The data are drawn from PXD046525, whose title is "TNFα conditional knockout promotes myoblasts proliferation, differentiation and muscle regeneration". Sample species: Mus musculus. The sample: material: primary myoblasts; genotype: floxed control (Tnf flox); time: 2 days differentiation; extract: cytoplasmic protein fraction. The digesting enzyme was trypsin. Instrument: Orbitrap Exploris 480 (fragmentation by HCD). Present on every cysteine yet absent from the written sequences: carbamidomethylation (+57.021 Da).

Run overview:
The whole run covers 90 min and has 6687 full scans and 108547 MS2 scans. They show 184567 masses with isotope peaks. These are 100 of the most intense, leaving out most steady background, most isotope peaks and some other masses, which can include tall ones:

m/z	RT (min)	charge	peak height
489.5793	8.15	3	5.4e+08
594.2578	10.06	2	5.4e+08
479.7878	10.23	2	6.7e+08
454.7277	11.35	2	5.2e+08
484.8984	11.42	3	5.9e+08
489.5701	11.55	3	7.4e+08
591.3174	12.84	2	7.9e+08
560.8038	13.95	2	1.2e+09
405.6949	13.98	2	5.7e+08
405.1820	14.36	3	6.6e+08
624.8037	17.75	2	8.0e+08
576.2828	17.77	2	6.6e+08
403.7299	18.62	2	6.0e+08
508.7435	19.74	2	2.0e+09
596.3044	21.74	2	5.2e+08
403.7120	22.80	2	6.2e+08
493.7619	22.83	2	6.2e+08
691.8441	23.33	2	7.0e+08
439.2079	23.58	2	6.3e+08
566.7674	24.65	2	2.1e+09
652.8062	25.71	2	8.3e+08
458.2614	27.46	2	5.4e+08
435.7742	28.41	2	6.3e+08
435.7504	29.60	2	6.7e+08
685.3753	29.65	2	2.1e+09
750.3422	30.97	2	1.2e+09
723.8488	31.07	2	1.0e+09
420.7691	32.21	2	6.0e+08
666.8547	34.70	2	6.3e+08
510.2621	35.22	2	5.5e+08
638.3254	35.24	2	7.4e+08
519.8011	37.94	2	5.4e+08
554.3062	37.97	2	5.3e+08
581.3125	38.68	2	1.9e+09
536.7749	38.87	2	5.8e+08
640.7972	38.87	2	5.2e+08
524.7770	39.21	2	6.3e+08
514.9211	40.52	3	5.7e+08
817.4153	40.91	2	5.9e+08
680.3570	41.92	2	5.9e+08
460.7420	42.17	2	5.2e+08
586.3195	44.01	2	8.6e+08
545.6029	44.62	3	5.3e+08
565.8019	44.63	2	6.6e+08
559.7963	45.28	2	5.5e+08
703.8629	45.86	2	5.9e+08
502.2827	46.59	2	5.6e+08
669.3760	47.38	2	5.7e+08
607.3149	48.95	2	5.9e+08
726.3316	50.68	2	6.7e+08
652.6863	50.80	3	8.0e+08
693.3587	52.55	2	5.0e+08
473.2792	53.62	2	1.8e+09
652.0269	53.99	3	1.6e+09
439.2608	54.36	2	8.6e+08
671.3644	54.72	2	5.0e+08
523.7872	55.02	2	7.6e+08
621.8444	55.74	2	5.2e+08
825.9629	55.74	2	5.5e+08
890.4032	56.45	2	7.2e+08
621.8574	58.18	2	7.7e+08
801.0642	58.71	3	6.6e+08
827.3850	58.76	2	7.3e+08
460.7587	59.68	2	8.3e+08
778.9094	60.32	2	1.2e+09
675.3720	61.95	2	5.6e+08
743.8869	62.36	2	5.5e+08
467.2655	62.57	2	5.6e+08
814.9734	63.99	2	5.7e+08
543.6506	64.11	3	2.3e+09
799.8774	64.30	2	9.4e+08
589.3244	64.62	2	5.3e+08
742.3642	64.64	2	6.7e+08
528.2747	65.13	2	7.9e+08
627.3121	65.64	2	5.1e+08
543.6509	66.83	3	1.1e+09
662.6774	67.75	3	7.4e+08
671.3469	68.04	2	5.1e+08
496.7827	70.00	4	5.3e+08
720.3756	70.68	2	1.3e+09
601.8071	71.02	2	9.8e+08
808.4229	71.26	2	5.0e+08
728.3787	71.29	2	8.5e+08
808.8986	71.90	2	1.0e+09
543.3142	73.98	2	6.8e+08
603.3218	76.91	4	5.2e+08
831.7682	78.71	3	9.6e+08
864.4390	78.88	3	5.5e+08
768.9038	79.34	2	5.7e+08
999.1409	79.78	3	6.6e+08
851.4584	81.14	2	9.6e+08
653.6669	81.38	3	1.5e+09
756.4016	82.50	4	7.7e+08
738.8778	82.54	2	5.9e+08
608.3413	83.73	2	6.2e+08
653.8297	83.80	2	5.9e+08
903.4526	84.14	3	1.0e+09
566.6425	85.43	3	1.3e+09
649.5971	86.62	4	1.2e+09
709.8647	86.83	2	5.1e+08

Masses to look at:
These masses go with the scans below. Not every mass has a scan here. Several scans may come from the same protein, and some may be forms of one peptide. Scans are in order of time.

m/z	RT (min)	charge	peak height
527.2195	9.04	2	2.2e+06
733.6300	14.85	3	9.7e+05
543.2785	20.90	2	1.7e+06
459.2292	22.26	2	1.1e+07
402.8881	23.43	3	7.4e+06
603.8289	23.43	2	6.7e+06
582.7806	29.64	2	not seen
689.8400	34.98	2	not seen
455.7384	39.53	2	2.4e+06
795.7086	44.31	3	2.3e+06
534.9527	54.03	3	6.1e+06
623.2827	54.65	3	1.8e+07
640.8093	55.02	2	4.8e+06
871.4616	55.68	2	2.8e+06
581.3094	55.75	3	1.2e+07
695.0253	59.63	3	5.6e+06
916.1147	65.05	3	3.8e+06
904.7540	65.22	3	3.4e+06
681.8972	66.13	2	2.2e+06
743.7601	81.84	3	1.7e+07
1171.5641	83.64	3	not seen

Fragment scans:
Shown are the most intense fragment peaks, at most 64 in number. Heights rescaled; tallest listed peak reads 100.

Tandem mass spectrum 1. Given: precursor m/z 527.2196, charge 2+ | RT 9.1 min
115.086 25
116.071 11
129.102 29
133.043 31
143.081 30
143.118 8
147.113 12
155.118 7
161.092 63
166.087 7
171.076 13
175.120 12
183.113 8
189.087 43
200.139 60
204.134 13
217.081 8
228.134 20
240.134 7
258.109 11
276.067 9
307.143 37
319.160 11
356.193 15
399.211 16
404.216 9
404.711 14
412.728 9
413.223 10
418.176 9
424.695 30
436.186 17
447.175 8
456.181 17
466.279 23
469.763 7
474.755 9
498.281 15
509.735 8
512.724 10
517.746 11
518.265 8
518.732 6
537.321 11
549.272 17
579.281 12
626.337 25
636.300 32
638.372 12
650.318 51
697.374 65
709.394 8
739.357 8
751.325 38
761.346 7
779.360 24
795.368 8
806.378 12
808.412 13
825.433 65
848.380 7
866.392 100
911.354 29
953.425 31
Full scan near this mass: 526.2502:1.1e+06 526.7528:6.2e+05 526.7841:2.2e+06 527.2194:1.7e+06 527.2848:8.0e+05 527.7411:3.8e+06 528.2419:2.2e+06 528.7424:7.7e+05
Sequence: AACN[+0.9840]GPYDGK - secure, 99%
Matched peaks:
115.086 25 a(2)
116.071 11 unassigned
129.102 29 y(1)-18
133.043 31 immonium C(cam)
143.081 30 b(2)
143.118 8 unassigned
147.113 12 y(1)
155.118 7 unassigned
161.092 63 unassigned
166.087 7 unassigned
171.076 13 unassigned
175.120 12 unassigned
183.113 8 unassigned
189.087 43 unassigned
200.139 60 unassigned
204.134 13 y(2)
217.081 8 unassigned
228.134 20 unassigned
240.134 7 unassigned
258.109 11 unassigned
276.067 9 unassigned
307.143 37 unassigned
319.160 11 y(3)
356.193 15 unassigned
399.211 16 unassigned
404.216 9 unassigned
404.711 14 unassigned
412.728 9 unassigned
413.223 10 unassigned
418.176 9 unassigned
424.695 30 unassigned
436.186 17 unassigned
447.175 8 y(8)-18^2
456.181 17 y(8)^2
466.279 23 unassigned
469.763 7 unassigned
474.755 9 unassigned
498.281 15 unassigned
509.735 8 unassigned
512.724 10 unassigned
517.746 11 unassigned
518.265 8 unassigned
518.732 6 unassigned
537.321 11 unassigned
549.272 17 unassigned
579.281 12 y(5)
626.337 25 unassigned
636.300 32 y(6)
638.372 12 unassigned
650.318 51 unassigned
697.374 65 unassigned
709.394 8 unassigned
739.357 8 unassigned
751.325 38 y(7)
761.346 7 unassigned
779.360 24 unassigned
795.368 8 unassigned
806.378 12 unassigned
808.412 13 unassigned
825.433 65 unassigned
848.380 7 unassigned
866.392 100 unassigned
911.354 29 y(8)
953.425 31 unassigned

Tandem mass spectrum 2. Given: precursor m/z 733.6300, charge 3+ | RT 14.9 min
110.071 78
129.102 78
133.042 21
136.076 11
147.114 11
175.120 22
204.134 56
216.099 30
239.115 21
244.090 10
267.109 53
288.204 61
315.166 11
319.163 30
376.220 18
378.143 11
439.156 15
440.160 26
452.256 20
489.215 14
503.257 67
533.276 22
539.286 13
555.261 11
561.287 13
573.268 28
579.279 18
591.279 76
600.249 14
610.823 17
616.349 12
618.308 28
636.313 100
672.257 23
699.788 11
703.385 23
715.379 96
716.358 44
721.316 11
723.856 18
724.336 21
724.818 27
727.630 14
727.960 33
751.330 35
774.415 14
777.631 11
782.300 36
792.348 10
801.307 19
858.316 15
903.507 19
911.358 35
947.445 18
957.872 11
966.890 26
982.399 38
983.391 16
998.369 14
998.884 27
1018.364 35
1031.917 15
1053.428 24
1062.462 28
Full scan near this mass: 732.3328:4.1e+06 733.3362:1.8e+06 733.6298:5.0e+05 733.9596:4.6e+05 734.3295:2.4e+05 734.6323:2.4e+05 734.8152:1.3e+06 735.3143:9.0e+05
Against scan 1, this peptide measures about 1145.44 Da heavier. Recurring here: that scan's y(1), y(2), y(3), y(5), y(7) and y(8).
Sequence: HEEFEEGCKAACN[+0.9840]GPYDGK - secure, 98%
Matched peaks:
110.071 78 immonium H
129.102 78 y(1)-18
133.042 21 immonium C(cam)
136.076 11 immonium Y
147.114 11 y(1)
175.120 22 unassigned
204.134 56 y(2)
216.099 30 unassigned
239.115 21 a(2)
244.090 10 unassigned
267.109 53 b(2)
288.204 61 unassigned
315.166 11 unassigned
319.163 30 y(3)
376.220 18 unassigned
378.143 11 b(3)-18
439.156 15 unassigned
440.160 26 unassigned
452.256 20 unassigned
489.215 14 unassigned
503.257 67 unassigned
533.276 22 unassigned
539.286 13 unassigned
555.261 11 unassigned
561.287 13 unassigned
573.268 28 unassigned
579.279 18 y(5)
591.279 76 unassigned
600.249 14 b(10)-18^2
610.823 17 unassigned
616.349 12 unassigned
618.308 28 unassigned
636.313 100 unassigned
672.257 23 b(5)
699.788 11 y(13)^2
703.385 23 unassigned
715.379 96 unassigned
716.358 44 unassigned
721.316 11 unassigned
723.856 18 unassigned
724.336 21 unassigned
724.818 27 unassigned
727.630 14 p-18^3
727.960 33 p-17^3
751.330 35 y(7)
774.415 14 unassigned
777.631 11 unassigned
782.300 36 b(13)^2
792.348 10 unassigned
801.307 19 b(6)
858.316 15 b(7)
903.507 19 unassigned
911.358 35 y(8)
947.445 18 unassigned
957.872 11 y(17)-18^2
966.890 26 y(17)^2
982.399 38 y(9)
983.391 16 unassigned
998.369 14 b(17)^2
998.884 27 unassigned
1018.364 35 b(8)
1031.917 15 unassigned
1053.428 24 y(10)
1062.462 28 unassigned

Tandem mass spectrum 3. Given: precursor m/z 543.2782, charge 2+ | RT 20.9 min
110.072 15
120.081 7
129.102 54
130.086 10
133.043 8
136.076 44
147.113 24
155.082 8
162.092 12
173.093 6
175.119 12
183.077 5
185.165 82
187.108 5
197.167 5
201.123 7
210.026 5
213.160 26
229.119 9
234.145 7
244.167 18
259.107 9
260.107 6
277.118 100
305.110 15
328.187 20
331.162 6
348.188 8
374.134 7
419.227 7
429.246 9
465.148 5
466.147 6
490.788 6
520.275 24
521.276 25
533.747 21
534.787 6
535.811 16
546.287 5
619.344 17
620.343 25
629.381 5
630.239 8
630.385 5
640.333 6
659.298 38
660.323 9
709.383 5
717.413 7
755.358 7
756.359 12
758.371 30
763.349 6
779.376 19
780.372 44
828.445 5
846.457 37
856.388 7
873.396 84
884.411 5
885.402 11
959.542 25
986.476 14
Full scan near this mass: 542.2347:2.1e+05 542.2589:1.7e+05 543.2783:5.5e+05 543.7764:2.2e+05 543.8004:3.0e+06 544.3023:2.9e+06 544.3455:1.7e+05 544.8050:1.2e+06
Sequence: VLDVN[+0.9840]DNAPK - probable, 90%
Matched peaks:
110.072 15 unassigned
120.081 7 unassigned
129.102 54 y(1)-18
130.086 10 y(1)-17
133.043 8 unassigned
136.076 44 unassigned
147.113 24 y(1)
155.082 8 unassigned
162.092 12 unassigned
173.093 6 unassigned
175.119 12 unassigned
183.077 5 unassigned
185.165 82 a(2)
187.108 5 unassigned
197.167 5 unassigned
201.123 7 unassigned
210.026 5 unassigned
213.160 26 b(2)
229.119 9 unassigned
234.145 7 unassigned
244.167 18 y(2)
259.107 9 unassigned
260.107 6 unassigned
277.118 100 unassigned
305.110 15 unassigned
328.187 20 b(3)
331.162 6 unassigned
348.188 8 unassigned
374.134 7 unassigned
419.227 7 unassigned
429.246 9 y(4)
465.148 5 unassigned
466.147 6 unassigned
490.788 6 unassigned
520.275 24 unassigned
521.276 25 unassigned
533.747 21 unassigned
534.787 6 unassigned
535.811 16 unassigned
546.287 5 unassigned
619.344 17 unassigned
620.343 25 unassigned
629.381 5 unassigned
630.239 8 unassigned
630.385 5 unassigned
640.333 6 unassigned
659.298 38 y(6)
660.323 9 unassigned
709.383 5 unassigned
717.413 7 unassigned
755.358 7 unassigned
756.359 12 unassigned
758.371 30 y(7)
763.349 6 unassigned
779.376 19 unassigned
780.372 44 unassigned
828.445 5 unassigned
846.457 37 unassigned
856.388 7 unassigned
873.396 84 y(8)
884.411 5 unassigned
885.402 11 unassigned
959.542 25 unassigned
986.476 14 y(9)

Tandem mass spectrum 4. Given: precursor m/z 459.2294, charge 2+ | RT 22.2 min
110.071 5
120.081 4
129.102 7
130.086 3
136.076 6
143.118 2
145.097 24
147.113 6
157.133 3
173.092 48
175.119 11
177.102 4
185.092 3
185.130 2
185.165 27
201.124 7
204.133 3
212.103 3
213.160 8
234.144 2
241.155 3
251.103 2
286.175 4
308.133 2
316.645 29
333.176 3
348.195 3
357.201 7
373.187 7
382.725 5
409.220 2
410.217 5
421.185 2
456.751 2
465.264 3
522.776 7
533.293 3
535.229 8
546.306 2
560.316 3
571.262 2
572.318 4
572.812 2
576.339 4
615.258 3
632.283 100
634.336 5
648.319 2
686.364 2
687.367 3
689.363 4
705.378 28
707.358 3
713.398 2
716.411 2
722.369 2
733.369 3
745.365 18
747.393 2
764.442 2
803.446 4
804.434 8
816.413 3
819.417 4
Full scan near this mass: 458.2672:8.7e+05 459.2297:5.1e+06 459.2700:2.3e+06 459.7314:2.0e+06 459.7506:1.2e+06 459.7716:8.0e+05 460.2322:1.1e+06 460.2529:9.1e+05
Sequence: TALPNMDR - secure, 98%
Matched peaks:
110.071 5 unassigned
120.081 4 unassigned
129.102 7 unassigned
130.086 3 unassigned
136.076 6 unassigned
143.118 2 unassigned
145.097 24 a(2)
147.113 6 unassigned
157.133 3 int(AL-28)
173.092 48 b(2)
175.119 11 y(1)
177.102 4 unassigned
185.092 3 unassigned
185.130 2 int(AL)
185.165 27 unassigned
201.124 7 unassigned
204.133 3 unassigned
212.103 3 int(PN)
213.160 8 unassigned
234.144 2 unassigned
241.155 3 unassigned
251.103 2 unassigned
286.175 4 b(3)
308.133 2 y(5)-17^2
316.645 29 y(5)^2
333.176 3 unassigned
348.195 3 unassigned
357.201 7 unassigned
373.187 7 y(6)^2
382.725 5 unassigned
409.220 2 unassigned
410.217 5 unassigned
421.185 2 y(3)
456.751 2 unassigned
465.264 3 unassigned
522.776 7 unassigned
533.293 3 unassigned
535.229 8 y(4)
546.306 2 unassigned
560.316 3 unassigned
571.262 2 unassigned
572.318 4 unassigned
572.812 2 unassigned
576.339 4 unassigned
615.258 3 y(5)-17
632.283 100 y(5)
634.336 5 unassigned
648.319 2 unassigned
686.364 2 unassigned
687.367 3 unassigned
689.363 4 unassigned
705.378 28 unassigned
707.358 3 unassigned
713.398 2 unassigned
716.411 2 unassigned
722.369 2 unassigned
733.369 3 unassigned
745.365 18 y(6)
747.393 2 unassigned
764.442 2 unassigned
803.446 4 unassigned
804.434 8 unassigned
816.413 3 unassigned
819.417 4 unassigned

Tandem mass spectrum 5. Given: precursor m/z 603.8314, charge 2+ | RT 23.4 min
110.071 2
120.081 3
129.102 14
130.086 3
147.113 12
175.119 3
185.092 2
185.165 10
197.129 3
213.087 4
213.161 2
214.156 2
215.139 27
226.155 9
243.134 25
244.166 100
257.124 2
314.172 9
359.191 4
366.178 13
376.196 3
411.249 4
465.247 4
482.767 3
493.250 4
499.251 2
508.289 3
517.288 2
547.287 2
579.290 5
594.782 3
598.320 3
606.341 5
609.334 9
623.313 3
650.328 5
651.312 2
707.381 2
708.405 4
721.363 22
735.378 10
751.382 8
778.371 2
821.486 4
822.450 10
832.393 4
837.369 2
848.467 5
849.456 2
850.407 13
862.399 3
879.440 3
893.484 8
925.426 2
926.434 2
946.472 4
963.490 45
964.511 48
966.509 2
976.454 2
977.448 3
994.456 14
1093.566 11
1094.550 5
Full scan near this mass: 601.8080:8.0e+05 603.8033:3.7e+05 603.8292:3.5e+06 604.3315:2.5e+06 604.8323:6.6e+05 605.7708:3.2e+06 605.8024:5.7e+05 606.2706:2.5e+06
Sequence: IEAANVHIDPK - secure, 99%
Matched peaks:
110.071 2 immonium H
120.081 3 unassigned
129.102 14 y(1)-18
130.086 3 y(1)-17
147.113 12 y(1)
175.119 3 unassigned
185.092 2 int(DP-28)
185.165 10 unassigned
197.129 3 unassigned
213.087 4 int(DP)
213.161 2 unassigned
214.156 2 unassigned
215.139 27 a(2)
226.155 9 y(2)-18
243.134 25 b(2)
244.166 100 y(2)
257.124 2 int(AAN)
314.172 9 b(3)
359.191 4 y(3)
366.178 13 int(HID)
376.196 3 unassigned
411.249 4 unassigned
465.247 4 int(VHID)
482.767 3 y(9)^2
493.250 4 unassigned
499.251 2 b(5)
508.289 3 unassigned
517.288 2 unassigned
547.287 2 y(10)^2
579.290 5 unassigned
594.782 3 unassigned
598.320 3 b(6)
606.341 5 unassigned
609.334 9 y(5)
623.313 3 unassigned
650.328 5 unassigned
651.312 2 unassigned
707.381 2 a(7)
708.405 4 y(6)
721.363 22 unassigned
735.378 10 b(7)
751.382 8 unassigned
778.371 2 unassigned
821.486 4 unassigned
822.450 10 y(7)
832.393 4 unassigned
837.369 2 unassigned
848.467 5 b(8)
849.456 2 unassigned
850.407 13 unassigned
862.399 3 unassigned
879.440 3 unassigned
893.484 8 y(8)
925.426 2 unassigned
926.434 2 unassigned
946.472 4 b(9)-17
963.490 45 b(9)
964.511 48 unassigned
966.509 2 unassigned
976.454 2 unassigned
977.448 3 unassigned
994.456 14 unassigned
1093.566 11 y(10)
1094.550 5 unassigned

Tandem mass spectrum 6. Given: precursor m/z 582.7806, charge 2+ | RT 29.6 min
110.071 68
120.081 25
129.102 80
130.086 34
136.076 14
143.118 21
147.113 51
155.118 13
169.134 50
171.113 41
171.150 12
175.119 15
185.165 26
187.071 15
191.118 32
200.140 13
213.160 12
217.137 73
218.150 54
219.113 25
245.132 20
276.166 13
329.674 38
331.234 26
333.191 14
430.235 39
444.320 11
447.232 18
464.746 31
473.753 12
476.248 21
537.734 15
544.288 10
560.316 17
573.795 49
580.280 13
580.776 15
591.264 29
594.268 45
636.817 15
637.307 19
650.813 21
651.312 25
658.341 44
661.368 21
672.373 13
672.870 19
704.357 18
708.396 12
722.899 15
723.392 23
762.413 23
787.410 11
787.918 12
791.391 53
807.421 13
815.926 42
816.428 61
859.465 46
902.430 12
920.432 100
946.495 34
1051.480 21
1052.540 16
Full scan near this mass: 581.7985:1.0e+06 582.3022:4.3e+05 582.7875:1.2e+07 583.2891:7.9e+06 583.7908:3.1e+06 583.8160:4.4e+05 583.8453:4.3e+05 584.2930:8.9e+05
Sequence: LMESLDAETR - secure, 99%
Matched peaks:
110.071 68 unassigned
120.081 25 unassigned
129.102 80 unassigned
130.086 34 unassigned
136.076 14 unassigned
143.118 21 unassigned
147.113 51 unassigned
155.118 13 unassigned
169.134 50 unassigned
171.113 41 unassigned
171.150 12 unassigned
175.119 15 y(1)
185.165 26 unassigned
187.071 15 unassigned
191.118 32 unassigned
200.140 13 unassigned
213.160 12 unassigned
217.137 73 a(2)
218.150 54 unassigned
219.113 25 unassigned
245.132 20 b(2)
276.166 13 y(2)
329.674 38 unassigned
331.234 26 unassigned
333.191 14 unassigned
430.235 39 unassigned
444.320 11 unassigned
447.232 18 unassigned
464.746 31 unassigned
473.753 12 unassigned
476.248 21 y(4)
537.734 15 unassigned
544.288 10 unassigned
560.316 17 unassigned
573.795 49 unassigned
580.280 13 unassigned
580.776 15 unassigned
591.264 29 unassigned
594.268 45 unassigned
636.817 15 unassigned
637.307 19 unassigned
650.813 21 unassigned
651.312 25 unassigned
658.341 44 unassigned
661.368 21 unassigned
672.373 13 unassigned
672.870 19 unassigned
704.357 18 y(6)
708.396 12 unassigned
722.899 15 unassigned
723.392 23 unassigned
762.413 23 unassigned
787.410 11 unassigned
787.918 12 unassigned
791.391 53 y(7)
807.421 13 unassigned
815.926 42 unassigned
816.428 61 unassigned
859.465 46 unassigned
902.430 12 y(8)-18
920.432 100 y(8)
946.495 34 unassigned
1051.480 21 y(9)
1052.540 16 unassigned

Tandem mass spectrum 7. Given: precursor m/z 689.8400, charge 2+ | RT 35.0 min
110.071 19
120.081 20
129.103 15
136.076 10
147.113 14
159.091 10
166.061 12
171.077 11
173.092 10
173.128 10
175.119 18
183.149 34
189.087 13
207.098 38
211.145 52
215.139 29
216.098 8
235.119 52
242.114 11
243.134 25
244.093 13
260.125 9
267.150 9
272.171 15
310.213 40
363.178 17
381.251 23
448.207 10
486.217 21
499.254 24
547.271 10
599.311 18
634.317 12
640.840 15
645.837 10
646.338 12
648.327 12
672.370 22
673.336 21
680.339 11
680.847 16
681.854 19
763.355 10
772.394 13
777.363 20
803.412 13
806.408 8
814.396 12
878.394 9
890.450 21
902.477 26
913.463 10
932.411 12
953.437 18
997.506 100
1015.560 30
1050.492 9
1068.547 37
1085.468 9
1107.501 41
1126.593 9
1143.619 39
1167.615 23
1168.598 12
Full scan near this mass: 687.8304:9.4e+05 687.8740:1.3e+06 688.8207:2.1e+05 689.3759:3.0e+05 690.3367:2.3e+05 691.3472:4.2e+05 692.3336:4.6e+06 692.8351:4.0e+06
Sequence: LEQDISQVTSATS - secure, 99%
Matched peaks:
110.071 19 unassigned
120.081 20 unassigned
129.103 15 unassigned
136.076 10 unassigned
147.113 14 unassigned
159.091 10 unassigned
166.061 12 unassigned
171.077 11 unassigned
173.092 10 unassigned
173.128 10 unassigned
175.119 18 unassigned
183.149 34 unassigned
189.087 13 y(2)-18
207.098 38 y(2)
211.145 52 unassigned
215.139 29 a(2)
216.098 8 unassigned
235.119 52 unassigned
242.114 11 unassigned
243.134 25 b(2)
244.093 13 unassigned
260.125 9 y(3)-18
267.150 9 unassigned
272.171 15 unassigned
310.213 40 unassigned
363.178 17 unassigned
381.251 23 unassigned
448.207 10 y(5)-18
486.217 21 b(4)
499.254 24 unassigned
547.271 10 y(6)-18
599.311 18 b(5)
634.317 12 unassigned
640.840 15 unassigned
645.837 10 unassigned
646.338 12 unassigned
648.327 12 unassigned
672.370 22 unassigned
673.336 21 unassigned
680.339 11 unassigned
680.847 16 unassigned
681.854 19 unassigned
763.355 10 y(8)-17
772.394 13 unassigned
777.363 20 unassigned
803.412 13 unassigned
806.408 8 unassigned
814.396 12 b(7)
878.394 9 unassigned
890.450 21 unassigned
902.477 26 unassigned
913.463 10 b(8)
932.411 12 unassigned
953.437 18 unassigned
997.506 100 unassigned
1015.560 30 unassigned
1050.492 9 unassigned
1068.547 37 unassigned
1085.468 9 unassigned
1107.501 41 unassigned
1126.593 9 unassigned
1143.619 39 unassigned
1167.615 23 unassigned
1168.598 12 unassigned

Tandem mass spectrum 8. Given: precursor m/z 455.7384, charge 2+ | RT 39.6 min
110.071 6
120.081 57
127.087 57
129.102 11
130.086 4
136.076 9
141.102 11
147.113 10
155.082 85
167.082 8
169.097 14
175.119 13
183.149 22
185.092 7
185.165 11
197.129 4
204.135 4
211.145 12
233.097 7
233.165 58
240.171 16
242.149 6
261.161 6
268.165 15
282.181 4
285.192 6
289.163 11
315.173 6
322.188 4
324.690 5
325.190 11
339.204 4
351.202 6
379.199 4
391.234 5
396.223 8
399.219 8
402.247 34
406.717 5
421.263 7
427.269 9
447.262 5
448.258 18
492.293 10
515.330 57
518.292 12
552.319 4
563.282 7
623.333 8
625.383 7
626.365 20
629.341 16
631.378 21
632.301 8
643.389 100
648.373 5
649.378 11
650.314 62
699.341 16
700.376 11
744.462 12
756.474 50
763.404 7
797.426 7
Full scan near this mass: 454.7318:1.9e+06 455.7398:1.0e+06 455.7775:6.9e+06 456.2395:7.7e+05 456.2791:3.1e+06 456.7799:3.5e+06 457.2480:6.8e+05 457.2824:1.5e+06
Sequence: FISN[+0.9840]GPFK - secure, 99%
Matched peaks:
110.071 6 unassigned
120.081 57 immonium F
127.087 57 unassigned
129.102 11 y(1)-18
130.086 4 y(1)-17
136.076 9 unassigned
141.102 11 unassigned
147.113 10 y(1)
155.082 85 unassigned
167.082 8 unassigned
169.097 14 unassigned
175.119 13 unassigned
183.149 22 unassigned
185.092 7 unassigned
185.165 11 unassigned
197.129 4 unassigned
204.135 4 unassigned
211.145 12 unassigned
233.097 7 unassigned
233.165 58 a(2)
240.171 16 unassigned
242.149 6 unassigned
261.161 6 b(2)
268.165 15 unassigned
282.181 4 unassigned
285.192 6 unassigned
289.163 11 unassigned
315.173 6 unassigned
322.188 4 unassigned
324.690 5 unassigned
325.190 11 unassigned
339.204 4 unassigned
351.202 6 unassigned
379.199 4 unassigned
391.234 5 y(3)
396.223 8 unassigned
399.219 8 unassigned
402.247 34 unassigned
406.717 5 unassigned
421.263 7 unassigned
427.269 9 unassigned
447.262 5 unassigned
448.258 18 y(4)
492.293 10 unassigned
515.330 57 unassigned
518.292 12 unassigned
552.319 4 unassigned
563.282 7 y(5)
623.333 8 unassigned
625.383 7 unassigned
626.365 20 unassigned
629.341 16 unassigned
631.378 21 unassigned
632.301 8 y(6)-18
643.389 100 unassigned
648.373 5 unassigned
649.378 11 unassigned
650.314 62 y(6)
699.341 16 unassigned
700.376 11 unassigned
744.462 12 unassigned
756.474 50 unassigned
763.404 7 y(7)
797.426 7 unassigned

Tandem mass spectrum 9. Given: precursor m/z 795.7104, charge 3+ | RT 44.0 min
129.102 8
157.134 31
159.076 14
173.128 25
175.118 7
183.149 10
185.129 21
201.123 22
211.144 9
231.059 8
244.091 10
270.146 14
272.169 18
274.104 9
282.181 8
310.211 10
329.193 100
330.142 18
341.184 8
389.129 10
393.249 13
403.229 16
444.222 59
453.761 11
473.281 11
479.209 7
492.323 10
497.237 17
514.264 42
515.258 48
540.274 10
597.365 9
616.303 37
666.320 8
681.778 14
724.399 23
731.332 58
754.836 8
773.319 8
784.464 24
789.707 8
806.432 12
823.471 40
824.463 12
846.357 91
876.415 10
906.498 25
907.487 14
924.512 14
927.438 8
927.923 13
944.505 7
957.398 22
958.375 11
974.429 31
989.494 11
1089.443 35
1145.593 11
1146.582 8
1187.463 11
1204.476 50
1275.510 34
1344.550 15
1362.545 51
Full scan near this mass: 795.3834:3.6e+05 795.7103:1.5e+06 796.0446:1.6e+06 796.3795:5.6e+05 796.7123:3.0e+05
Sequence: ALSNQPIVTVSADDQDDTAN[+0.9840]GPR - secure, 99%
Matched peaks:
129.102 8 unassigned
157.134 31 a(2)
159.076 14 int(SA)
173.128 25 int(LS-28)
175.118 7 y(1)
183.149 10 int(PI-28)
185.129 21 b(2)
201.123 22 int(LS)
211.144 9 int(PI)
231.059 8 unassigned
244.091 10 int(DQ)
270.146 14 unassigned
272.169 18 y(2)
274.104 9 int(SAD)
282.181 8 unassigned
310.211 10 int(PIV)
329.193 100 y(3)
330.142 18 int(SNQ)
341.184 8 unassigned
389.129 10 int(SADD)
393.249 13 unassigned
403.229 16 unassigned
444.222 59 y(4)
453.761 11 unassigned
473.281 11 unassigned
479.209 7 unassigned
492.323 10 unassigned
497.237 17 b(5)-17
514.264 42 b(5)
515.258 48 y(5)
540.274 10 unassigned
597.365 9 int(PIVTVS)
616.303 37 y(6)
666.320 8 unassigned
681.778 14 y(13)^2
724.399 23 b(7)
731.332 58 y(7)
754.836 8 unassigned
773.319 8 y(15)-17^2
784.464 24 unassigned
789.707 8 p-18^3
806.432 12 b(8)-17
823.471 40 b(8)
824.463 12 unassigned
846.357 91 y(8)
876.415 10 unassigned
906.498 25 b(9)-18
907.487 14 b(9)-17
924.512 14 b(9)
927.438 8 y(18)-18^2
927.923 13 y(18)-17^2
944.505 7 unassigned
957.398 22 y(9)-17
958.375 11 unassigned
974.429 31 y(9)
989.494 11 unassigned
1089.443 35 y(10)
1145.593 11 unassigned
1146.582 8 unassigned
1187.463 11 y(11)-17
1204.476 50 y(11)
1275.510 34 y(12)
1344.550 15 y(13)-18
1362.545 51 y(13)

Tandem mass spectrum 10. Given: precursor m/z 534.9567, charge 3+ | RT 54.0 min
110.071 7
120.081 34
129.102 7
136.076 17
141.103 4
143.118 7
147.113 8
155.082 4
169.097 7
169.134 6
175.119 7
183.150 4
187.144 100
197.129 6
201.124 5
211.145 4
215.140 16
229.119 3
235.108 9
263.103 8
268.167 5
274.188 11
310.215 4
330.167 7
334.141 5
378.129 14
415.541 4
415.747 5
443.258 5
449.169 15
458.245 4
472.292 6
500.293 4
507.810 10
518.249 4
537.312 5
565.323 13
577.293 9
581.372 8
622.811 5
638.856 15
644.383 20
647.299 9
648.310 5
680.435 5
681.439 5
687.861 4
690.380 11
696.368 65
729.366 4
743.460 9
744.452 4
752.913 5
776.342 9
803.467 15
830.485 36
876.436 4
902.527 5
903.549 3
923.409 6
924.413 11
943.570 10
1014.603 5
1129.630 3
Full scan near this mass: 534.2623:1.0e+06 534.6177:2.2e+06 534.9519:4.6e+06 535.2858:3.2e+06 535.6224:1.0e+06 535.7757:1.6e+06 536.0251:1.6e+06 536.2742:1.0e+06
Sequence: KEPLIVFEEEDVR - probable, 90%
Matched peaks:
110.071 7 unassigned
120.081 34 immonium F
129.102 7 unassigned
136.076 17 unassigned
141.103 4 unassigned
143.118 7 unassigned
147.113 8 unassigned
155.082 4 unassigned
169.097 7 b(3)-18^2
169.134 6 unassigned
175.119 7 y(1)
183.150 4 unassigned
187.144 100 unassigned
197.129 6 unassigned
201.124 5 unassigned
211.145 4 unassigned
215.140 16 unassigned
229.119 3 unassigned
235.108 9 unassigned
263.103 8 unassigned
268.167 5 unassigned
274.188 11 y(2)
310.215 4 unassigned
330.167 7 unassigned
334.141 5 unassigned
378.129 14 unassigned
415.541 4 unassigned
415.747 5 unassigned
443.258 5 unassigned
449.169 15 unassigned
458.245 4 unassigned
472.292 6 unassigned
500.293 4 unassigned
507.810 10 unassigned
518.249 4 unassigned
537.312 5 unassigned
565.323 13 unassigned
577.293 9 unassigned
581.372 8 b(5)
622.811 5 unassigned
638.856 15 unassigned
644.383 20 unassigned
647.299 9 y(5)
648.310 5 unassigned
680.435 5 b(6)
681.439 5 unassigned
687.861 4 unassigned
690.380 11 unassigned
696.368 65 unassigned
729.366 4 y(12)-17^2
743.460 9 unassigned
744.452 4 unassigned
752.913 5 unassigned
776.342 9 y(6)
803.467 15 unassigned
830.485 36 unassigned
876.436 4 unassigned
902.527 5 unassigned
903.549 3 unassigned
923.409 6 y(7)
924.413 11 unassigned
943.570 10 unassigned
1014.603 5 unassigned
1129.630 3 unassigned
Apparently also in the isolation window: APVLLSSLDR/2 at m/z 535.82, with b(3) at 268.167 | y(5) at 577.293 | y(6) at 690.380 | y(7) at 803.467 | y(8) at 902.527

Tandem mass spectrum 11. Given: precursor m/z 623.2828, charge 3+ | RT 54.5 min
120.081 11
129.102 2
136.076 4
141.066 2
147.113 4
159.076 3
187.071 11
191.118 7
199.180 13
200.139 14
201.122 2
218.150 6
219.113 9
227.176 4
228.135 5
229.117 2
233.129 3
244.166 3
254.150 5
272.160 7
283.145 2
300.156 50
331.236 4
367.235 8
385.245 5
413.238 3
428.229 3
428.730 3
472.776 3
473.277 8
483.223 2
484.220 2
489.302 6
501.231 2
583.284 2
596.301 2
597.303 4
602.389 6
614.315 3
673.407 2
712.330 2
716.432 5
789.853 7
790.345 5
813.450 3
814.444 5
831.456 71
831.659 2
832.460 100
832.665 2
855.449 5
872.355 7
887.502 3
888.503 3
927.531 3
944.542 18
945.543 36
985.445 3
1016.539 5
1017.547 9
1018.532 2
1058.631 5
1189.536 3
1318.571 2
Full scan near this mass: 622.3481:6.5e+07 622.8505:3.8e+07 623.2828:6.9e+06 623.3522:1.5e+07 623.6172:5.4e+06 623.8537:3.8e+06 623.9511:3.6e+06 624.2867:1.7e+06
Sequence: FAAPYEGFICESDHPK - probable, 90%
Matched peaks:
120.081 11 immonium F
129.102 2 y(1)-18
136.076 4 immonium Y
141.066 2 unassigned
147.113 4 y(1)
159.076 3 unassigned
187.071 11 unassigned
191.118 7 y(3)^2
199.180 13 unassigned
200.139 14 unassigned
201.122 2 unassigned
218.150 6 unassigned
219.113 9 b(2)
227.176 4 unassigned
228.135 5 unassigned
229.117 2 unassigned
233.129 3 unassigned
244.166 3 y(2)
254.150 5 unassigned
272.160 7 unassigned
283.145 2 y(5)-18^2
300.156 50 unassigned
331.236 4 unassigned
367.235 8 unassigned
385.245 5 unassigned
413.238 3 unassigned
428.229 3 unassigned
428.730 3 unassigned
472.776 3 unassigned
473.277 8 unassigned
483.223 2 unassigned
484.220 2 y(8)-18^2
489.302 6 unassigned
501.231 2 unassigned
583.284 2 y(5)
596.301 2 unassigned
597.303 4 unassigned
602.389 6 unassigned
614.315 3 unassigned
673.407 2 unassigned
712.330 2 y(6)
716.432 5 unassigned
789.853 7 y(13)^2
790.345 5 unassigned
813.450 3 unassigned
814.444 5 unassigned
831.456 71 unassigned
831.659 2 unassigned
832.460 100 unassigned
832.665 2 unassigned
855.449 5 unassigned
872.355 7 y(7)
887.502 3 unassigned
888.503 3 unassigned
927.531 3 unassigned
944.542 18 unassigned
945.543 36 unassigned
985.445 3 y(8)
1016.539 5 unassigned
1017.547 9 unassigned
1018.532 2 unassigned
1058.631 5 unassigned
1189.536 3 y(10)
1318.571 2 y(11)

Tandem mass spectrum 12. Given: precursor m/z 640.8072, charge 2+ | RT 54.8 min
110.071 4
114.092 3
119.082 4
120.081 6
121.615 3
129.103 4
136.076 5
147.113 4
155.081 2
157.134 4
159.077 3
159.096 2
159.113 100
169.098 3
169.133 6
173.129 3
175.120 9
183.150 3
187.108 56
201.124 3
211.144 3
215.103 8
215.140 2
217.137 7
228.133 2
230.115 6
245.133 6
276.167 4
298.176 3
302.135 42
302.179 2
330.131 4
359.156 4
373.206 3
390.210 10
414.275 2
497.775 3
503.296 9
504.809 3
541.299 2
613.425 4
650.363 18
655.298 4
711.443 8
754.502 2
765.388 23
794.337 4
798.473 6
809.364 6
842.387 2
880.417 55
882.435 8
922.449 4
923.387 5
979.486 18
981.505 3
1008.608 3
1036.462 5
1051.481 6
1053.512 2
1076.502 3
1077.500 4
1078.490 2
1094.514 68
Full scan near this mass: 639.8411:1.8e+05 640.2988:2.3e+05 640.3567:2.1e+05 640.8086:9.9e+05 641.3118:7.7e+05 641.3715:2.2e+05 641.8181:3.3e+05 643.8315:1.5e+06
Sequence: SVDVDDFINTR - probable, 90%
Matched peaks:
110.071 4 unassigned
114.092 3 unassigned
119.082 4 unassigned
120.081 6 immonium F
121.615 3 unassigned
129.103 4 unassigned
136.076 5 unassigned
147.113 4 unassigned
155.081 2 unassigned
157.134 4 unassigned
159.077 3 unassigned
159.096 2 unassigned
159.113 100 a(2)
169.098 3 b(2)-18
169.133 6 unassigned
173.129 3 unassigned
175.120 9 y(1)
183.150 3 unassigned
187.108 56 b(2)
201.124 3 unassigned
211.144 3 unassigned
215.103 8 int(VD)
215.140 2 unassigned
217.137 7 unassigned
228.133 2 int(IN)
230.115 6 unassigned
245.133 6 unassigned
276.167 4 y(2)
298.176 3 unassigned
302.135 42 b(3)
302.179 2 unassigned
330.131 4 int(DVD)
359.156 4 unassigned
373.206 3 unassigned
390.210 10 y(3)
414.275 2 unassigned
497.775 3 unassigned
503.296 9 y(4)
504.809 3 unassigned
541.299 2 unassigned
613.425 4 unassigned
650.363 18 y(5)
655.298 4 unassigned
711.443 8 unassigned
754.502 2 unassigned
765.388 23 y(6)
794.337 4 unassigned
798.473 6 unassigned
809.364 6 unassigned
842.387 2 unassigned
880.417 55 y(7)
882.435 8 unassigned
922.449 4 unassigned
923.387 5 unassigned
979.486 18 y(8)
981.505 3 unassigned
1008.608 3 unassigned
1036.462 5 unassigned
1051.481 6 unassigned
1053.512 2 unassigned
1076.502 3 y(9)-18
1077.500 4 y(9)-18 iso1
1078.490 2 unassigned
1094.514 68 y(9)

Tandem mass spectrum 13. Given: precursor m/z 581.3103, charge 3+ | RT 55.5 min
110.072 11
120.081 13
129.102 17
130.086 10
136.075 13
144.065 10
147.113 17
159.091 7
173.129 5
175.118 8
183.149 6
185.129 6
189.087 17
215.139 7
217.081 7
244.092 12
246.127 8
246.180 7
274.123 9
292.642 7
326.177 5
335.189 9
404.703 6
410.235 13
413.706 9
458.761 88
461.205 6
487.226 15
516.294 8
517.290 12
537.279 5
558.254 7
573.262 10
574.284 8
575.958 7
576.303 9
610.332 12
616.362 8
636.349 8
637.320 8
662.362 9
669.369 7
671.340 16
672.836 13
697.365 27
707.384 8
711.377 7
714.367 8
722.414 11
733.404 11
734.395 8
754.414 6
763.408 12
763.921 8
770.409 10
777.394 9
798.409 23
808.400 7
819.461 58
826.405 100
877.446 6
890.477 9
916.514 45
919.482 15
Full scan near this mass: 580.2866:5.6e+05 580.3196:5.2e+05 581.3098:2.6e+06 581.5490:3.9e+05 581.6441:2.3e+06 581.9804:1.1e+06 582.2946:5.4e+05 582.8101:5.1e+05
Sequence: DTNRPLEPPSEFIVK - secure, 99%
Matched peaks:
110.072 11 unassigned
120.081 13 immonium F
129.102 17 y(1)-18
130.086 10 y(1)-17
136.075 13 unassigned
144.065 10 unassigned
147.113 17 y(1)
159.091 7 unassigned
173.129 5 unassigned
175.118 8 unassigned
183.149 6 unassigned
185.129 6 unassigned
189.087 17 a(2)
215.139 7 unassigned
217.081 7 b(2)
244.092 12 unassigned
246.127 8 unassigned
246.180 7 y(2)
274.123 9 unassigned
292.642 7 b(5)^2
326.177 5 unassigned
335.189 9 unassigned
404.703 6 b(7)-18^2
410.235 13 y(7)^2
413.706 9 b(7)^2
458.761 88 y(8)^2
461.205 6 int(PSEF)
487.226 15 b(4)
516.294 8 unassigned
517.290 12 unassigned
537.279 5 unassigned
558.254 7 int(PPSEF)
573.262 10 unassigned
574.284 8 int(PSEFI)
575.958 7 unassigned
576.303 9 unassigned
610.332 12 unassigned
616.362 8 unassigned
636.349 8 unassigned
637.320 8 unassigned
662.362 9 unassigned
669.369 7 a(6)
671.340 16 int(PPSEFI)
672.836 13 unassigned
697.365 27 b(6)
707.384 8 unassigned
711.377 7 unassigned
714.367 8 unassigned
722.414 11 y(6)
733.404 11 unassigned
734.395 8 unassigned
754.414 6 y(13)-18^2
763.408 12 unassigned
763.921 8 unassigned
770.409 10 unassigned
777.394 9 unassigned
798.409 23 b(14)^2
808.400 7 b(7)-18
819.461 58 y(7)
826.405 100 b(7)
877.446 6 unassigned
890.477 9 unassigned
916.514 45 y(8)
919.482 15 unassigned

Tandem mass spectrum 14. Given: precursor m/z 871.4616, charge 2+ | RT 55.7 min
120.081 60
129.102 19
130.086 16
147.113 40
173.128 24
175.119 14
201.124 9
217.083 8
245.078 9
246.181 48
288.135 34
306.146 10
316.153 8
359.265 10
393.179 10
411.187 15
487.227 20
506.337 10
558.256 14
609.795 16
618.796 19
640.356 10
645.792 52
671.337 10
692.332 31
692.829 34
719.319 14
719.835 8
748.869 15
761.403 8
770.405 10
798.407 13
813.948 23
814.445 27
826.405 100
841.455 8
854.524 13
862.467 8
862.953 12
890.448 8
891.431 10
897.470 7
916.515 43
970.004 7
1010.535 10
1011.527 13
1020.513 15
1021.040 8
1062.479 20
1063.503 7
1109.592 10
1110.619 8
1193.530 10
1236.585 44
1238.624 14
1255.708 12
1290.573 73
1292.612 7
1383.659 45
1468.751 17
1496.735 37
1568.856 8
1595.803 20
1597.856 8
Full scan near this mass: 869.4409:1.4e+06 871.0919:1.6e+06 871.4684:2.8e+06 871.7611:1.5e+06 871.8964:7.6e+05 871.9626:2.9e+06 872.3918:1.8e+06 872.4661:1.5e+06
The same neutral mass as scan 13, at another charge and at about the same time. Shared peaks include that scan's b(2), b(4), b(7), b(14)^2, y(1), y(2) and y(8).
Sequence: DTNRPLEPPSEFIVK - secure, 99%
Matched peaks:
120.081 60 immonium F
129.102 19 y(1)-18
130.086 16 y(1)-17
147.113 40 y(1)
173.128 24 unassigned
175.119 14 unassigned
201.124 9 unassigned
217.083 8 b(2)
245.078 9 unassigned
246.181 48 y(2)
288.135 34 unassigned
306.146 10 unassigned
316.153 8 unassigned
359.265 10 y(3)
393.179 10 unassigned
411.187 15 int(EPPS)
487.227 20 b(4)
506.337 10 y(4)
558.256 14 int(PPSEF)
609.795 16 b(11)-18^2
618.796 19 b(11)^2
640.356 10 unassigned
645.792 52 unassigned
671.337 10 int(PPSEFI)
692.332 31 b(12)^2
692.829 34 b(12)^2 iso1
719.319 14 unassigned
719.835 8 unassigned
748.869 15 b(13)^2
761.403 8 unassigned
770.405 10 unassigned
798.407 13 b(14)^2
813.948 23 y(14)^2
814.445 27 y(14)^2 iso1
826.405 100 b(7)
841.455 8 unassigned
854.524 13 unassigned
862.467 8 unassigned
862.953 12 p-17^2
890.448 8 unassigned
891.431 10 unassigned
897.470 7 unassigned
916.515 43 y(8)
970.004 7 unassigned
1010.535 10 unassigned
1011.527 13 unassigned
1020.513 15 b(9)
1021.040 8 unassigned
1062.479 20 unassigned
1063.503 7 unassigned
1109.592 10 unassigned
1110.619 8 unassigned
1193.530 10 unassigned
1236.585 44 b(11)
1238.624 14 unassigned
1255.708 12 unassigned
1290.573 73 unassigned
1292.612 7 unassigned
1383.659 45 b(12)
1468.751 17 a(13)
1496.735 37 b(13)
1568.856 8 unassigned
1595.803 20 b(14)
1597.856 8 unassigned

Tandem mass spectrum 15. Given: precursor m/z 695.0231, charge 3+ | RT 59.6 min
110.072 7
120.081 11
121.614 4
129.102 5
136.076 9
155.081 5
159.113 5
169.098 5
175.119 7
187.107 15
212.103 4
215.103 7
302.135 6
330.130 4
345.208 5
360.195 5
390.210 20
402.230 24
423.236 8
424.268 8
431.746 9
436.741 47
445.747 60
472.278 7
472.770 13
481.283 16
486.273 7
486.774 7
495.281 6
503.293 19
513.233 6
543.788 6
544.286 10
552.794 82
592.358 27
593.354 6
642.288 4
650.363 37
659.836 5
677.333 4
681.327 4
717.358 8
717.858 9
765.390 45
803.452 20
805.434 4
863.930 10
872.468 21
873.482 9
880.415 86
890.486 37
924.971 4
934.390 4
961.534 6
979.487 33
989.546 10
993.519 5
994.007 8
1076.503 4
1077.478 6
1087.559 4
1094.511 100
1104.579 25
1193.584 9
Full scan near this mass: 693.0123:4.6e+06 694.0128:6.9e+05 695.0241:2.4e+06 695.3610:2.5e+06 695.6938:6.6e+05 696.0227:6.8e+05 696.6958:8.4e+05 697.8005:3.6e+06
Against scan 12, the neutral mass is about 802.45 Da heavier. Shared peaks include scan 12's y(1), y(3), y(4), y(5), y(6), y(7), y(8) and y(9). Shifted by that mass: scan 12's b(2) to 989.546 (b(10) here), b(3) to 1104.579 (b(11) here).
Sequence: PGLRPAPNSVDVDDFINTR - secure, 99%
Matched peaks:
110.072 7 unassigned
120.081 11 immonium F
121.614 4 unassigned
129.102 5 unassigned
136.076 9 unassigned
155.081 5 b(2)
159.113 5 int(SV-28)
169.098 5 int(PA)
175.119 7 y(1)
187.107 15 int(SV)
212.103 4 int(PN)
215.103 7 int(VD)
302.135 6 int(SVD)
330.130 4 int(DVD)
345.208 5 b(7)^2
360.195 5 unassigned
390.210 20 y(3)
402.230 24 b(8)^2
423.236 8 unassigned
424.268 8 b(4)
431.746 9 unassigned
436.741 47 b(9)-18^2
445.747 60 b(9)^2
472.278 7 unassigned
472.770 13 unassigned
481.283 16 unassigned
486.273 7 y(4)-17
486.774 7 unassigned
495.281 6 b(10)^2
503.293 19 y(4)
513.233 6 int(PNSVD)
543.788 6 b(11)-18^2
544.286 10 b(11)-17^2
552.794 82 b(11)^2
592.358 27 b(6)
593.354 6 unassigned
642.288 4 unassigned
650.363 37 y(5)
659.836 5 b(13)^2
677.333 4 unassigned
681.327 4 unassigned
717.358 8 b(14)^2
717.858 9 b(14)^2 iso1
765.390 45 y(6)
803.452 20 b(8)
805.434 4 unassigned
863.930 10 unassigned
872.468 21 b(9)-18
873.482 9 unassigned
880.415 86 y(7)
890.486 37 b(9)
924.971 4 unassigned
934.390 4 unassigned
961.534 6 unassigned
979.487 33 y(8)
989.546 10 b(10)
993.519 5 unassigned
994.007 8 unassigned
1076.503 4 y(9)-18
1077.478 6 y(9)-17
1087.559 4 b(11)-17
1094.511 100 y(9)
1104.579 25 b(11)
1193.584 9 y(10)

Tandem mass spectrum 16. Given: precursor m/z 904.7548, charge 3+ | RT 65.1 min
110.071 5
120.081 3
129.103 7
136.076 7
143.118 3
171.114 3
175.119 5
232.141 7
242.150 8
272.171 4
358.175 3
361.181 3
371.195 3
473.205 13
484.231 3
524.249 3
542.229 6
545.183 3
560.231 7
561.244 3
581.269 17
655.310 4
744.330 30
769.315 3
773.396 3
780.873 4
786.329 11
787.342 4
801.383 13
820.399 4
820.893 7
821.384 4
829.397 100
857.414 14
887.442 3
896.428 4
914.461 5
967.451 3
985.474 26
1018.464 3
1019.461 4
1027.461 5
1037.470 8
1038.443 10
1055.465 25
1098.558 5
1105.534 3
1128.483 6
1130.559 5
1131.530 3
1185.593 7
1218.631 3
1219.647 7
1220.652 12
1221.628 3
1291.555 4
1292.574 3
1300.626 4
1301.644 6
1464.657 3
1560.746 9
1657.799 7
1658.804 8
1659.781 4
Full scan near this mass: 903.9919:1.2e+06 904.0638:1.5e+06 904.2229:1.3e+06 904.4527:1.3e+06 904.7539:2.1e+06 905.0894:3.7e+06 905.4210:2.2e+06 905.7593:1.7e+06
Sequence: IQEADNDPTAPPYDSIQIYGYEGR - secure, 99%
Matched peaks:
110.071 5 unassigned
120.081 3 unassigned
129.103 7 unassigned
136.076 7 immonium Y
143.118 3 unassigned
171.114 3 unassigned
175.119 5 y(1)
232.141 7 y(2)
242.150 8 b(2)
272.171 4 unassigned
358.175 3 int(PPY)
361.181 3 y(3)
371.195 3 b(3)
473.205 13 int(PPYD)
484.231 3 y(8)-18^2
524.249 3 y(4)
542.229 6 unassigned
545.183 3 unassigned
560.231 7 unassigned
561.244 3 unassigned
581.269 17 y(5)
655.310 4 unassigned
744.330 30 y(6)
769.315 3 unassigned
773.396 3 unassigned
780.873 4 y(13)^2
786.329 11 b(7)
787.342 4 unassigned
801.383 13 unassigned
820.399 4 y(14)-18^2
820.893 7 y(14)-17^2
821.384 4 unassigned
829.397 100 y(14)^2
857.414 14 y(7)
887.442 3 unassigned
896.428 4 unassigned
914.461 5 unassigned
967.451 3 unassigned
985.474 26 y(8)
1018.464 3 unassigned
1019.461 4 unassigned
1027.461 5 unassigned
1037.470 8 unassigned
1038.443 10 b(10)-17
1055.465 25 b(10)
1098.558 5 y(9)
1105.534 3 unassigned
1128.483 6 unassigned
1130.559 5 unassigned
1131.530 3 unassigned
1185.593 7 y(10)
1218.631 3 unassigned
1219.647 7 unassigned
1220.652 12 unassigned
1221.628 3 unassigned
1291.555 4 unassigned
1292.574 3 unassigned
1300.626 4 y(11)
1301.644 6 unassigned
1464.657 3 unassigned
1560.746 9 y(13)
1657.799 7 y(14)
1658.804 8 y(14) iso1
1659.781 4 unassigned

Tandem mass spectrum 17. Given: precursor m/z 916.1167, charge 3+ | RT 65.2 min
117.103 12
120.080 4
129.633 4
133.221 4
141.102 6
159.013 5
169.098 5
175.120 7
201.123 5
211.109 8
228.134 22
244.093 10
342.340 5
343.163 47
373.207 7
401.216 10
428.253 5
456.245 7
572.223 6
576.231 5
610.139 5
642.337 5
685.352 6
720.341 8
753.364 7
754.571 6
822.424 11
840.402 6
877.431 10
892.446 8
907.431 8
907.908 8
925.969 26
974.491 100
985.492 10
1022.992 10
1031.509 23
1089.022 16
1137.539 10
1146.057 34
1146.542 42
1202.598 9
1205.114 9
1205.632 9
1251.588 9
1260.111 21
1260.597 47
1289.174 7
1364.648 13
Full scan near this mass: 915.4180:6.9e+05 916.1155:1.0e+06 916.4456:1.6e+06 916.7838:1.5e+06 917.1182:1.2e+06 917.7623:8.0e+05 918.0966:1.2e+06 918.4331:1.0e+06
Sequence: VQDINDNPPEFLHEIYHANVPER - secure, 99%
Matched peaks:
117.103 12 unassigned
120.080 4 immonium F
129.633 4 unassigned
133.221 4 unassigned
141.102 6 unassigned
159.013 5 unassigned
169.098 5 unassigned
175.120 7 y(1)
201.123 5 unassigned
211.109 8 b(2)-17
228.134 22 b(2)
244.093 10 int(QD)
342.340 5 unassigned
343.163 47 b(3)
373.207 7 unassigned
401.216 10 y(3)
428.253 5 a(4)
456.245 7 b(4)
572.223 6 unassigned
576.231 5 unassigned
610.139 5 unassigned
642.337 5 unassigned
685.352 6 y(6)
720.341 8 unassigned
753.364 7 int(PEFLHE)
754.571 6 unassigned
822.424 11 y(7)
840.402 6 y(21)^3
877.431 10 y(14)^2
892.446 8 unassigned
907.431 8 unassigned
907.908 8 unassigned
925.969 26 y(15)^2
974.491 100 y(16)^2
985.492 10 y(8)
1022.992 10 b(17)-17^2
1031.509 23 y(17)^2
1089.022 16 y(18)^2
1137.539 10 y(19)-17^2
1146.057 34 y(19)^2
1146.542 42 unassigned
1202.598 9 y(20)^2
1205.114 9 unassigned
1205.632 9 unassigned
1251.588 9 b(11)-18
1260.111 21 y(21)^2
1260.597 47 unassigned
1289.174 7 unassigned
1364.648 13 y(11)

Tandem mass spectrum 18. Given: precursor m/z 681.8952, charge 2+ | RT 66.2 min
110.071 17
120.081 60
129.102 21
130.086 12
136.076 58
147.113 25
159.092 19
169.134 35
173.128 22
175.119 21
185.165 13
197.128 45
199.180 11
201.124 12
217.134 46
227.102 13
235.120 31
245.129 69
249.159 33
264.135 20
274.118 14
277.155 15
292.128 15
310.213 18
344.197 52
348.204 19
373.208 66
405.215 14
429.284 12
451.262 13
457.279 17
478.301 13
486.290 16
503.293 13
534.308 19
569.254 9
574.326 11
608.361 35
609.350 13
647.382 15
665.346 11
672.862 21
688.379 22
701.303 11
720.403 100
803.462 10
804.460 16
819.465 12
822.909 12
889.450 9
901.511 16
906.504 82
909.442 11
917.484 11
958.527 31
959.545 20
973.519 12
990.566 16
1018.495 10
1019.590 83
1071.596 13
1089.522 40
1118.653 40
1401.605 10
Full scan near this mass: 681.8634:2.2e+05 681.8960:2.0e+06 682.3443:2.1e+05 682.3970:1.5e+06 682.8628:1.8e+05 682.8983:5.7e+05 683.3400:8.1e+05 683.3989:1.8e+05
Sequence: FPVISVPHLPEK - secure, 99%
Matched peaks:
110.071 17 immonium H
120.081 60 immonium F
129.102 21 y(1)-18
130.086 12 y(1)-17
136.076 58 unassigned
147.113 25 y(1)
159.092 19 unassigned
169.134 35 int(PV-28)
173.128 22 int(IS-28)
175.119 21 unassigned
185.165 13 unassigned
197.128 45 int(PV)
199.180 11 unassigned
201.124 12 int(IS)
217.134 46 a(2)
227.102 13 int(PE)
235.120 31 int(PH)
245.129 69 b(2)
249.159 33 unassigned
264.135 20 unassigned
274.118 14 unassigned
277.155 15 unassigned
292.128 15 unassigned
310.213 18 int(PVI)
344.197 52 b(3)
348.204 19 int(PHL)
373.208 66 y(3)
405.215 14 unassigned
429.284 12 a(4)
451.262 13 unassigned
457.279 17 b(4)
478.301 13 unassigned
486.290 16 y(4)
503.293 13 unassigned
534.308 19 unassigned
569.254 9 unassigned
574.326 11 unassigned
608.361 35 y(11)^2
609.350 13 unassigned
647.382 15 unassigned
665.346 11 unassigned
672.862 21 unassigned
688.379 22 unassigned
701.303 11 unassigned
720.403 100 y(6)
803.462 10 unassigned
804.460 16 unassigned
819.465 12 y(7)
822.909 12 unassigned
889.450 9 unassigned
901.511 16 unassigned
906.504 82 y(8)
909.442 11 unassigned
917.484 11 unassigned
958.527 31 unassigned
959.545 20 unassigned
973.519 12 unassigned
990.566 16 b(9)
1018.495 10 unassigned
1019.590 83 y(9)
1071.596 13 unassigned
1089.522 40 unassigned
1118.653 40 y(10)
1401.605 10 unassigned

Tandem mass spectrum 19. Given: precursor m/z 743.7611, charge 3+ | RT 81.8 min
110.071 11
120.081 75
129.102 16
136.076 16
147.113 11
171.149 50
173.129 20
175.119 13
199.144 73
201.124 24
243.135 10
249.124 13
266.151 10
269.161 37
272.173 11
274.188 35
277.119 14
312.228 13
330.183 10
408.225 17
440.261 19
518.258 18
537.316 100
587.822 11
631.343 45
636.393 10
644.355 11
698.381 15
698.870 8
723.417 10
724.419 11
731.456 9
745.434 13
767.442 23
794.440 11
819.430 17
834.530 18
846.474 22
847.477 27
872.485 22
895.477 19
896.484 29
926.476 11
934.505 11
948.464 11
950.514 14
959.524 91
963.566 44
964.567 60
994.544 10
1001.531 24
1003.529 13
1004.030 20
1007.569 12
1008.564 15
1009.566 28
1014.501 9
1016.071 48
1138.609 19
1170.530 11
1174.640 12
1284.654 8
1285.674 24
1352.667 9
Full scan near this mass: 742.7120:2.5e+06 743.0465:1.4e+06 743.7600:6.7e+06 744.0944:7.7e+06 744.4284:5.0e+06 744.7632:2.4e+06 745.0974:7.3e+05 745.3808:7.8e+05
Sequence: VVLPTRPAPPTVEQILEDVR - probable, 90%
Matched peaks:
110.071 11 unassigned
120.081 75 unassigned
129.102 16 unassigned
136.076 16 unassigned
147.113 11 unassigned
171.149 50 a(2)
173.129 20 unassigned
175.119 13 y(1)
199.144 73 b(2)
201.124 24 unassigned
243.135 10 unassigned
249.124 13 unassigned
266.151 10 int(PAP)
269.161 37 unassigned
272.173 11 unassigned
274.188 35 y(2)
277.119 14 unassigned
312.228 13 b(3)
330.183 10 unassigned
408.225 17 unassigned
440.261 19 unassigned
518.258 18 y(4)
537.316 100 unassigned
587.822 11 unassigned
631.343 45 y(5)
636.393 10 unassigned
644.355 11 unassigned
698.381 15 y(12)^2
698.870 8 unassigned
723.417 10 unassigned
724.419 11 unassigned
731.456 9 unassigned
745.434 13 unassigned
767.442 23 unassigned
794.440 11 unassigned
819.430 17 unassigned
834.530 18 unassigned
846.474 22 unassigned
847.477 27 unassigned
872.485 22 y(7)
895.477 19 unassigned
896.484 29 unassigned
926.476 11 unassigned
934.505 11 unassigned
948.464 11 unassigned
950.514 14 y(17)-18^2
959.524 91 y(17)^2
963.566 44 unassigned
964.567 60 unassigned
994.544 10 unassigned
1001.531 24 y(8)
1003.529 13 unassigned
1004.030 20 unassigned
1007.569 12 unassigned
1008.564 15 unassigned
1009.566 28 unassigned
1014.501 9 unassigned
1016.071 48 y(18)^2
1138.609 19 unassigned
1170.530 11 unassigned
1174.640 12 unassigned
1284.654 8 unassigned
1285.674 24 unassigned
1352.667 9 unassigned

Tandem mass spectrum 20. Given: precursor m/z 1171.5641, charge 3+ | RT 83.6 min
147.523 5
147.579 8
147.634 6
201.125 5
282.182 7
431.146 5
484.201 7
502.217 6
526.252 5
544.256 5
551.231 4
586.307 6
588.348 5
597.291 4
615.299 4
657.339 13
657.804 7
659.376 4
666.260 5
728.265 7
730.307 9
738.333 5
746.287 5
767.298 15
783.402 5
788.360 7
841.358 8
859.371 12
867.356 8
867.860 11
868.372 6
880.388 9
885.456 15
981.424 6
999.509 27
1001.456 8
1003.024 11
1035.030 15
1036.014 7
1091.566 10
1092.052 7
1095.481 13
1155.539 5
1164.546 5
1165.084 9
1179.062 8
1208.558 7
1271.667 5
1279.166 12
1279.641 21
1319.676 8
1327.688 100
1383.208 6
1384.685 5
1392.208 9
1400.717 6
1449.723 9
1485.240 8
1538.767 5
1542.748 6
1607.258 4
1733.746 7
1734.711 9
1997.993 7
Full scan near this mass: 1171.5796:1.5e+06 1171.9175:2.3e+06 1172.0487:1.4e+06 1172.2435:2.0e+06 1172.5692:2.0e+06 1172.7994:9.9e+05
Sequence: ISVEDADEPPMFLAPSYIHEVQENAAAGTVVGR - probable, 90%
Matched peaks:
147.523 5 unassigned
147.579 8 unassigned
147.634 6 unassigned
201.125 5 b(2)
282.182 7 b(3)-18
431.146 5 int(EDAD)
484.201 7 unassigned
502.217 6 unassigned
526.252 5 b(5)-18
544.256 5 b(5)
551.231 4 unassigned
586.307 6 int(PPMFL)
588.348 5 y(6)
597.291 4 b(6)-18
615.299 4 b(6)
657.339 13 unassigned
657.804 7 unassigned
659.376 4 y(7)
666.260 5 unassigned
728.265 7 unassigned
730.307 9 unassigned
738.333 5 unassigned
746.287 5 unassigned
767.298 15 unassigned
783.402 5 unassigned
788.360 7 unassigned
841.358 8 b(8)-18
859.371 12 b(8)
867.356 8 unassigned
867.860 11 unassigned
868.372 6 unassigned
880.388 9 unassigned
885.456 15 unassigned
981.424 6 unassigned
999.509 27 y(19)^2
1001.456 8 unassigned
1003.024 11 unassigned
1035.030 15 y(20)^2
1036.014 7 unassigned
1091.566 10 y(21)^2
1092.052 7 unassigned
1095.481 13 unassigned
1155.539 5 unassigned
1164.546 5 unassigned
1165.084 9 y(22)^2
1179.062 8 unassigned
1208.558 7 unassigned
1271.667 5 y(13)
1279.166 12 y(24)^2
1279.641 21 unassigned
1319.676 8 unassigned
1327.688 100 y(25)^2
1383.208 6 y(26)-18^2
1384.685 5 unassigned
1392.208 9 y(26)^2
1400.717 6 y(14)
1449.723 9 y(27)^2
1485.240 8 y(28)^2
1538.767 5 unassigned
1542.748 6 y(29)^2
1607.258 4 y(30)^2
1733.746 7 unassigned
1734.711 9 unassigned
1997.993 7 y(19)

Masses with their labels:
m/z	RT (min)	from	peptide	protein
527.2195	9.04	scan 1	AACN[+0.9840]GPYDGK	Glod4
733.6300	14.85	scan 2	HEEFEEGCKAACN[+0.9840]GPYDGK	Glod4
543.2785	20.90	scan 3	VLDVN[+0.9840]DNAPK	Cdh11 (or a close relative)
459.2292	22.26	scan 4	TALPNMDR	Cdh11 (or a close relative)
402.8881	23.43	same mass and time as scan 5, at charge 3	IEAANVHIDPK	Cdh11
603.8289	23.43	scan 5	IEAANVHIDPK	Cdh11
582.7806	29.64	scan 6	LMESLDAETR	Mipep
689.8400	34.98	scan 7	LEQDISQVTSATS	UPF0449 protein C19orf25 homolog (Q9D7E4)
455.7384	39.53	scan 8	FISN[+0.9840]GPFK	Cdh11
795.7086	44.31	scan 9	ALSNQPIVTVSADDQDDTAN[+0.9840]GPR	Cdh11
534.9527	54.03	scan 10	KEPLIVFEEEDVR	Cdh11
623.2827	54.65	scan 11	FAAPYEGFICESDHPK	Cdh11
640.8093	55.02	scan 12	SVDVDDFINTR	Cdh11
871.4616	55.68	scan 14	DTNRPLEPPSEFIVK	Cdh11
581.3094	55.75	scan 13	DTNRPLEPPSEFIVK	Cdh11
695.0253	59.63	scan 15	PGLRPAPNSVDVDDFINTR	Cdh11
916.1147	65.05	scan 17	VQDINDNPPEFLHEIYHANVPER	Cdh11
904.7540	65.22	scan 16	IQEADNDPTAPPYDSIQIYGYEGR	Cdh11
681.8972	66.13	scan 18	FPVISVPHLPEK	Snx18
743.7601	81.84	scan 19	VVLPTRPAPPTVEQILEDVR	UPF0449 protein C19orf25 homolog (Q9D7E4)
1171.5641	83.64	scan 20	ISVEDADEPPMFLAPSYIHEVQENAAAGTVVGR	Cdh11

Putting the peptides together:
- Scans 1 and 2: 2 peptides of Glyoxalase domain-containing protein 4 (Glod4, Q9CPV4). These scans cover residues 34-52 of its 298 residues.
- Scans 3, 4, 5, 8, 9, 10, 11, 12, 13, 14, 15, 16, 17 and 20: 13 peptides of Cadherin-11 (Cdh11, P55288). These scans cover residues 134-171, 219-226, 347-365, 372-404, 478-526, 645-657 and 706-748 of its 796 residues. 2 of the peptides could also come from a close relative.
- Scans 7 and 19: 2 peptides of UPF0449 protein C19orf25 homolog (Q9D7E4). These scans cover residues 9-28 and 97-109 of its 109 residues.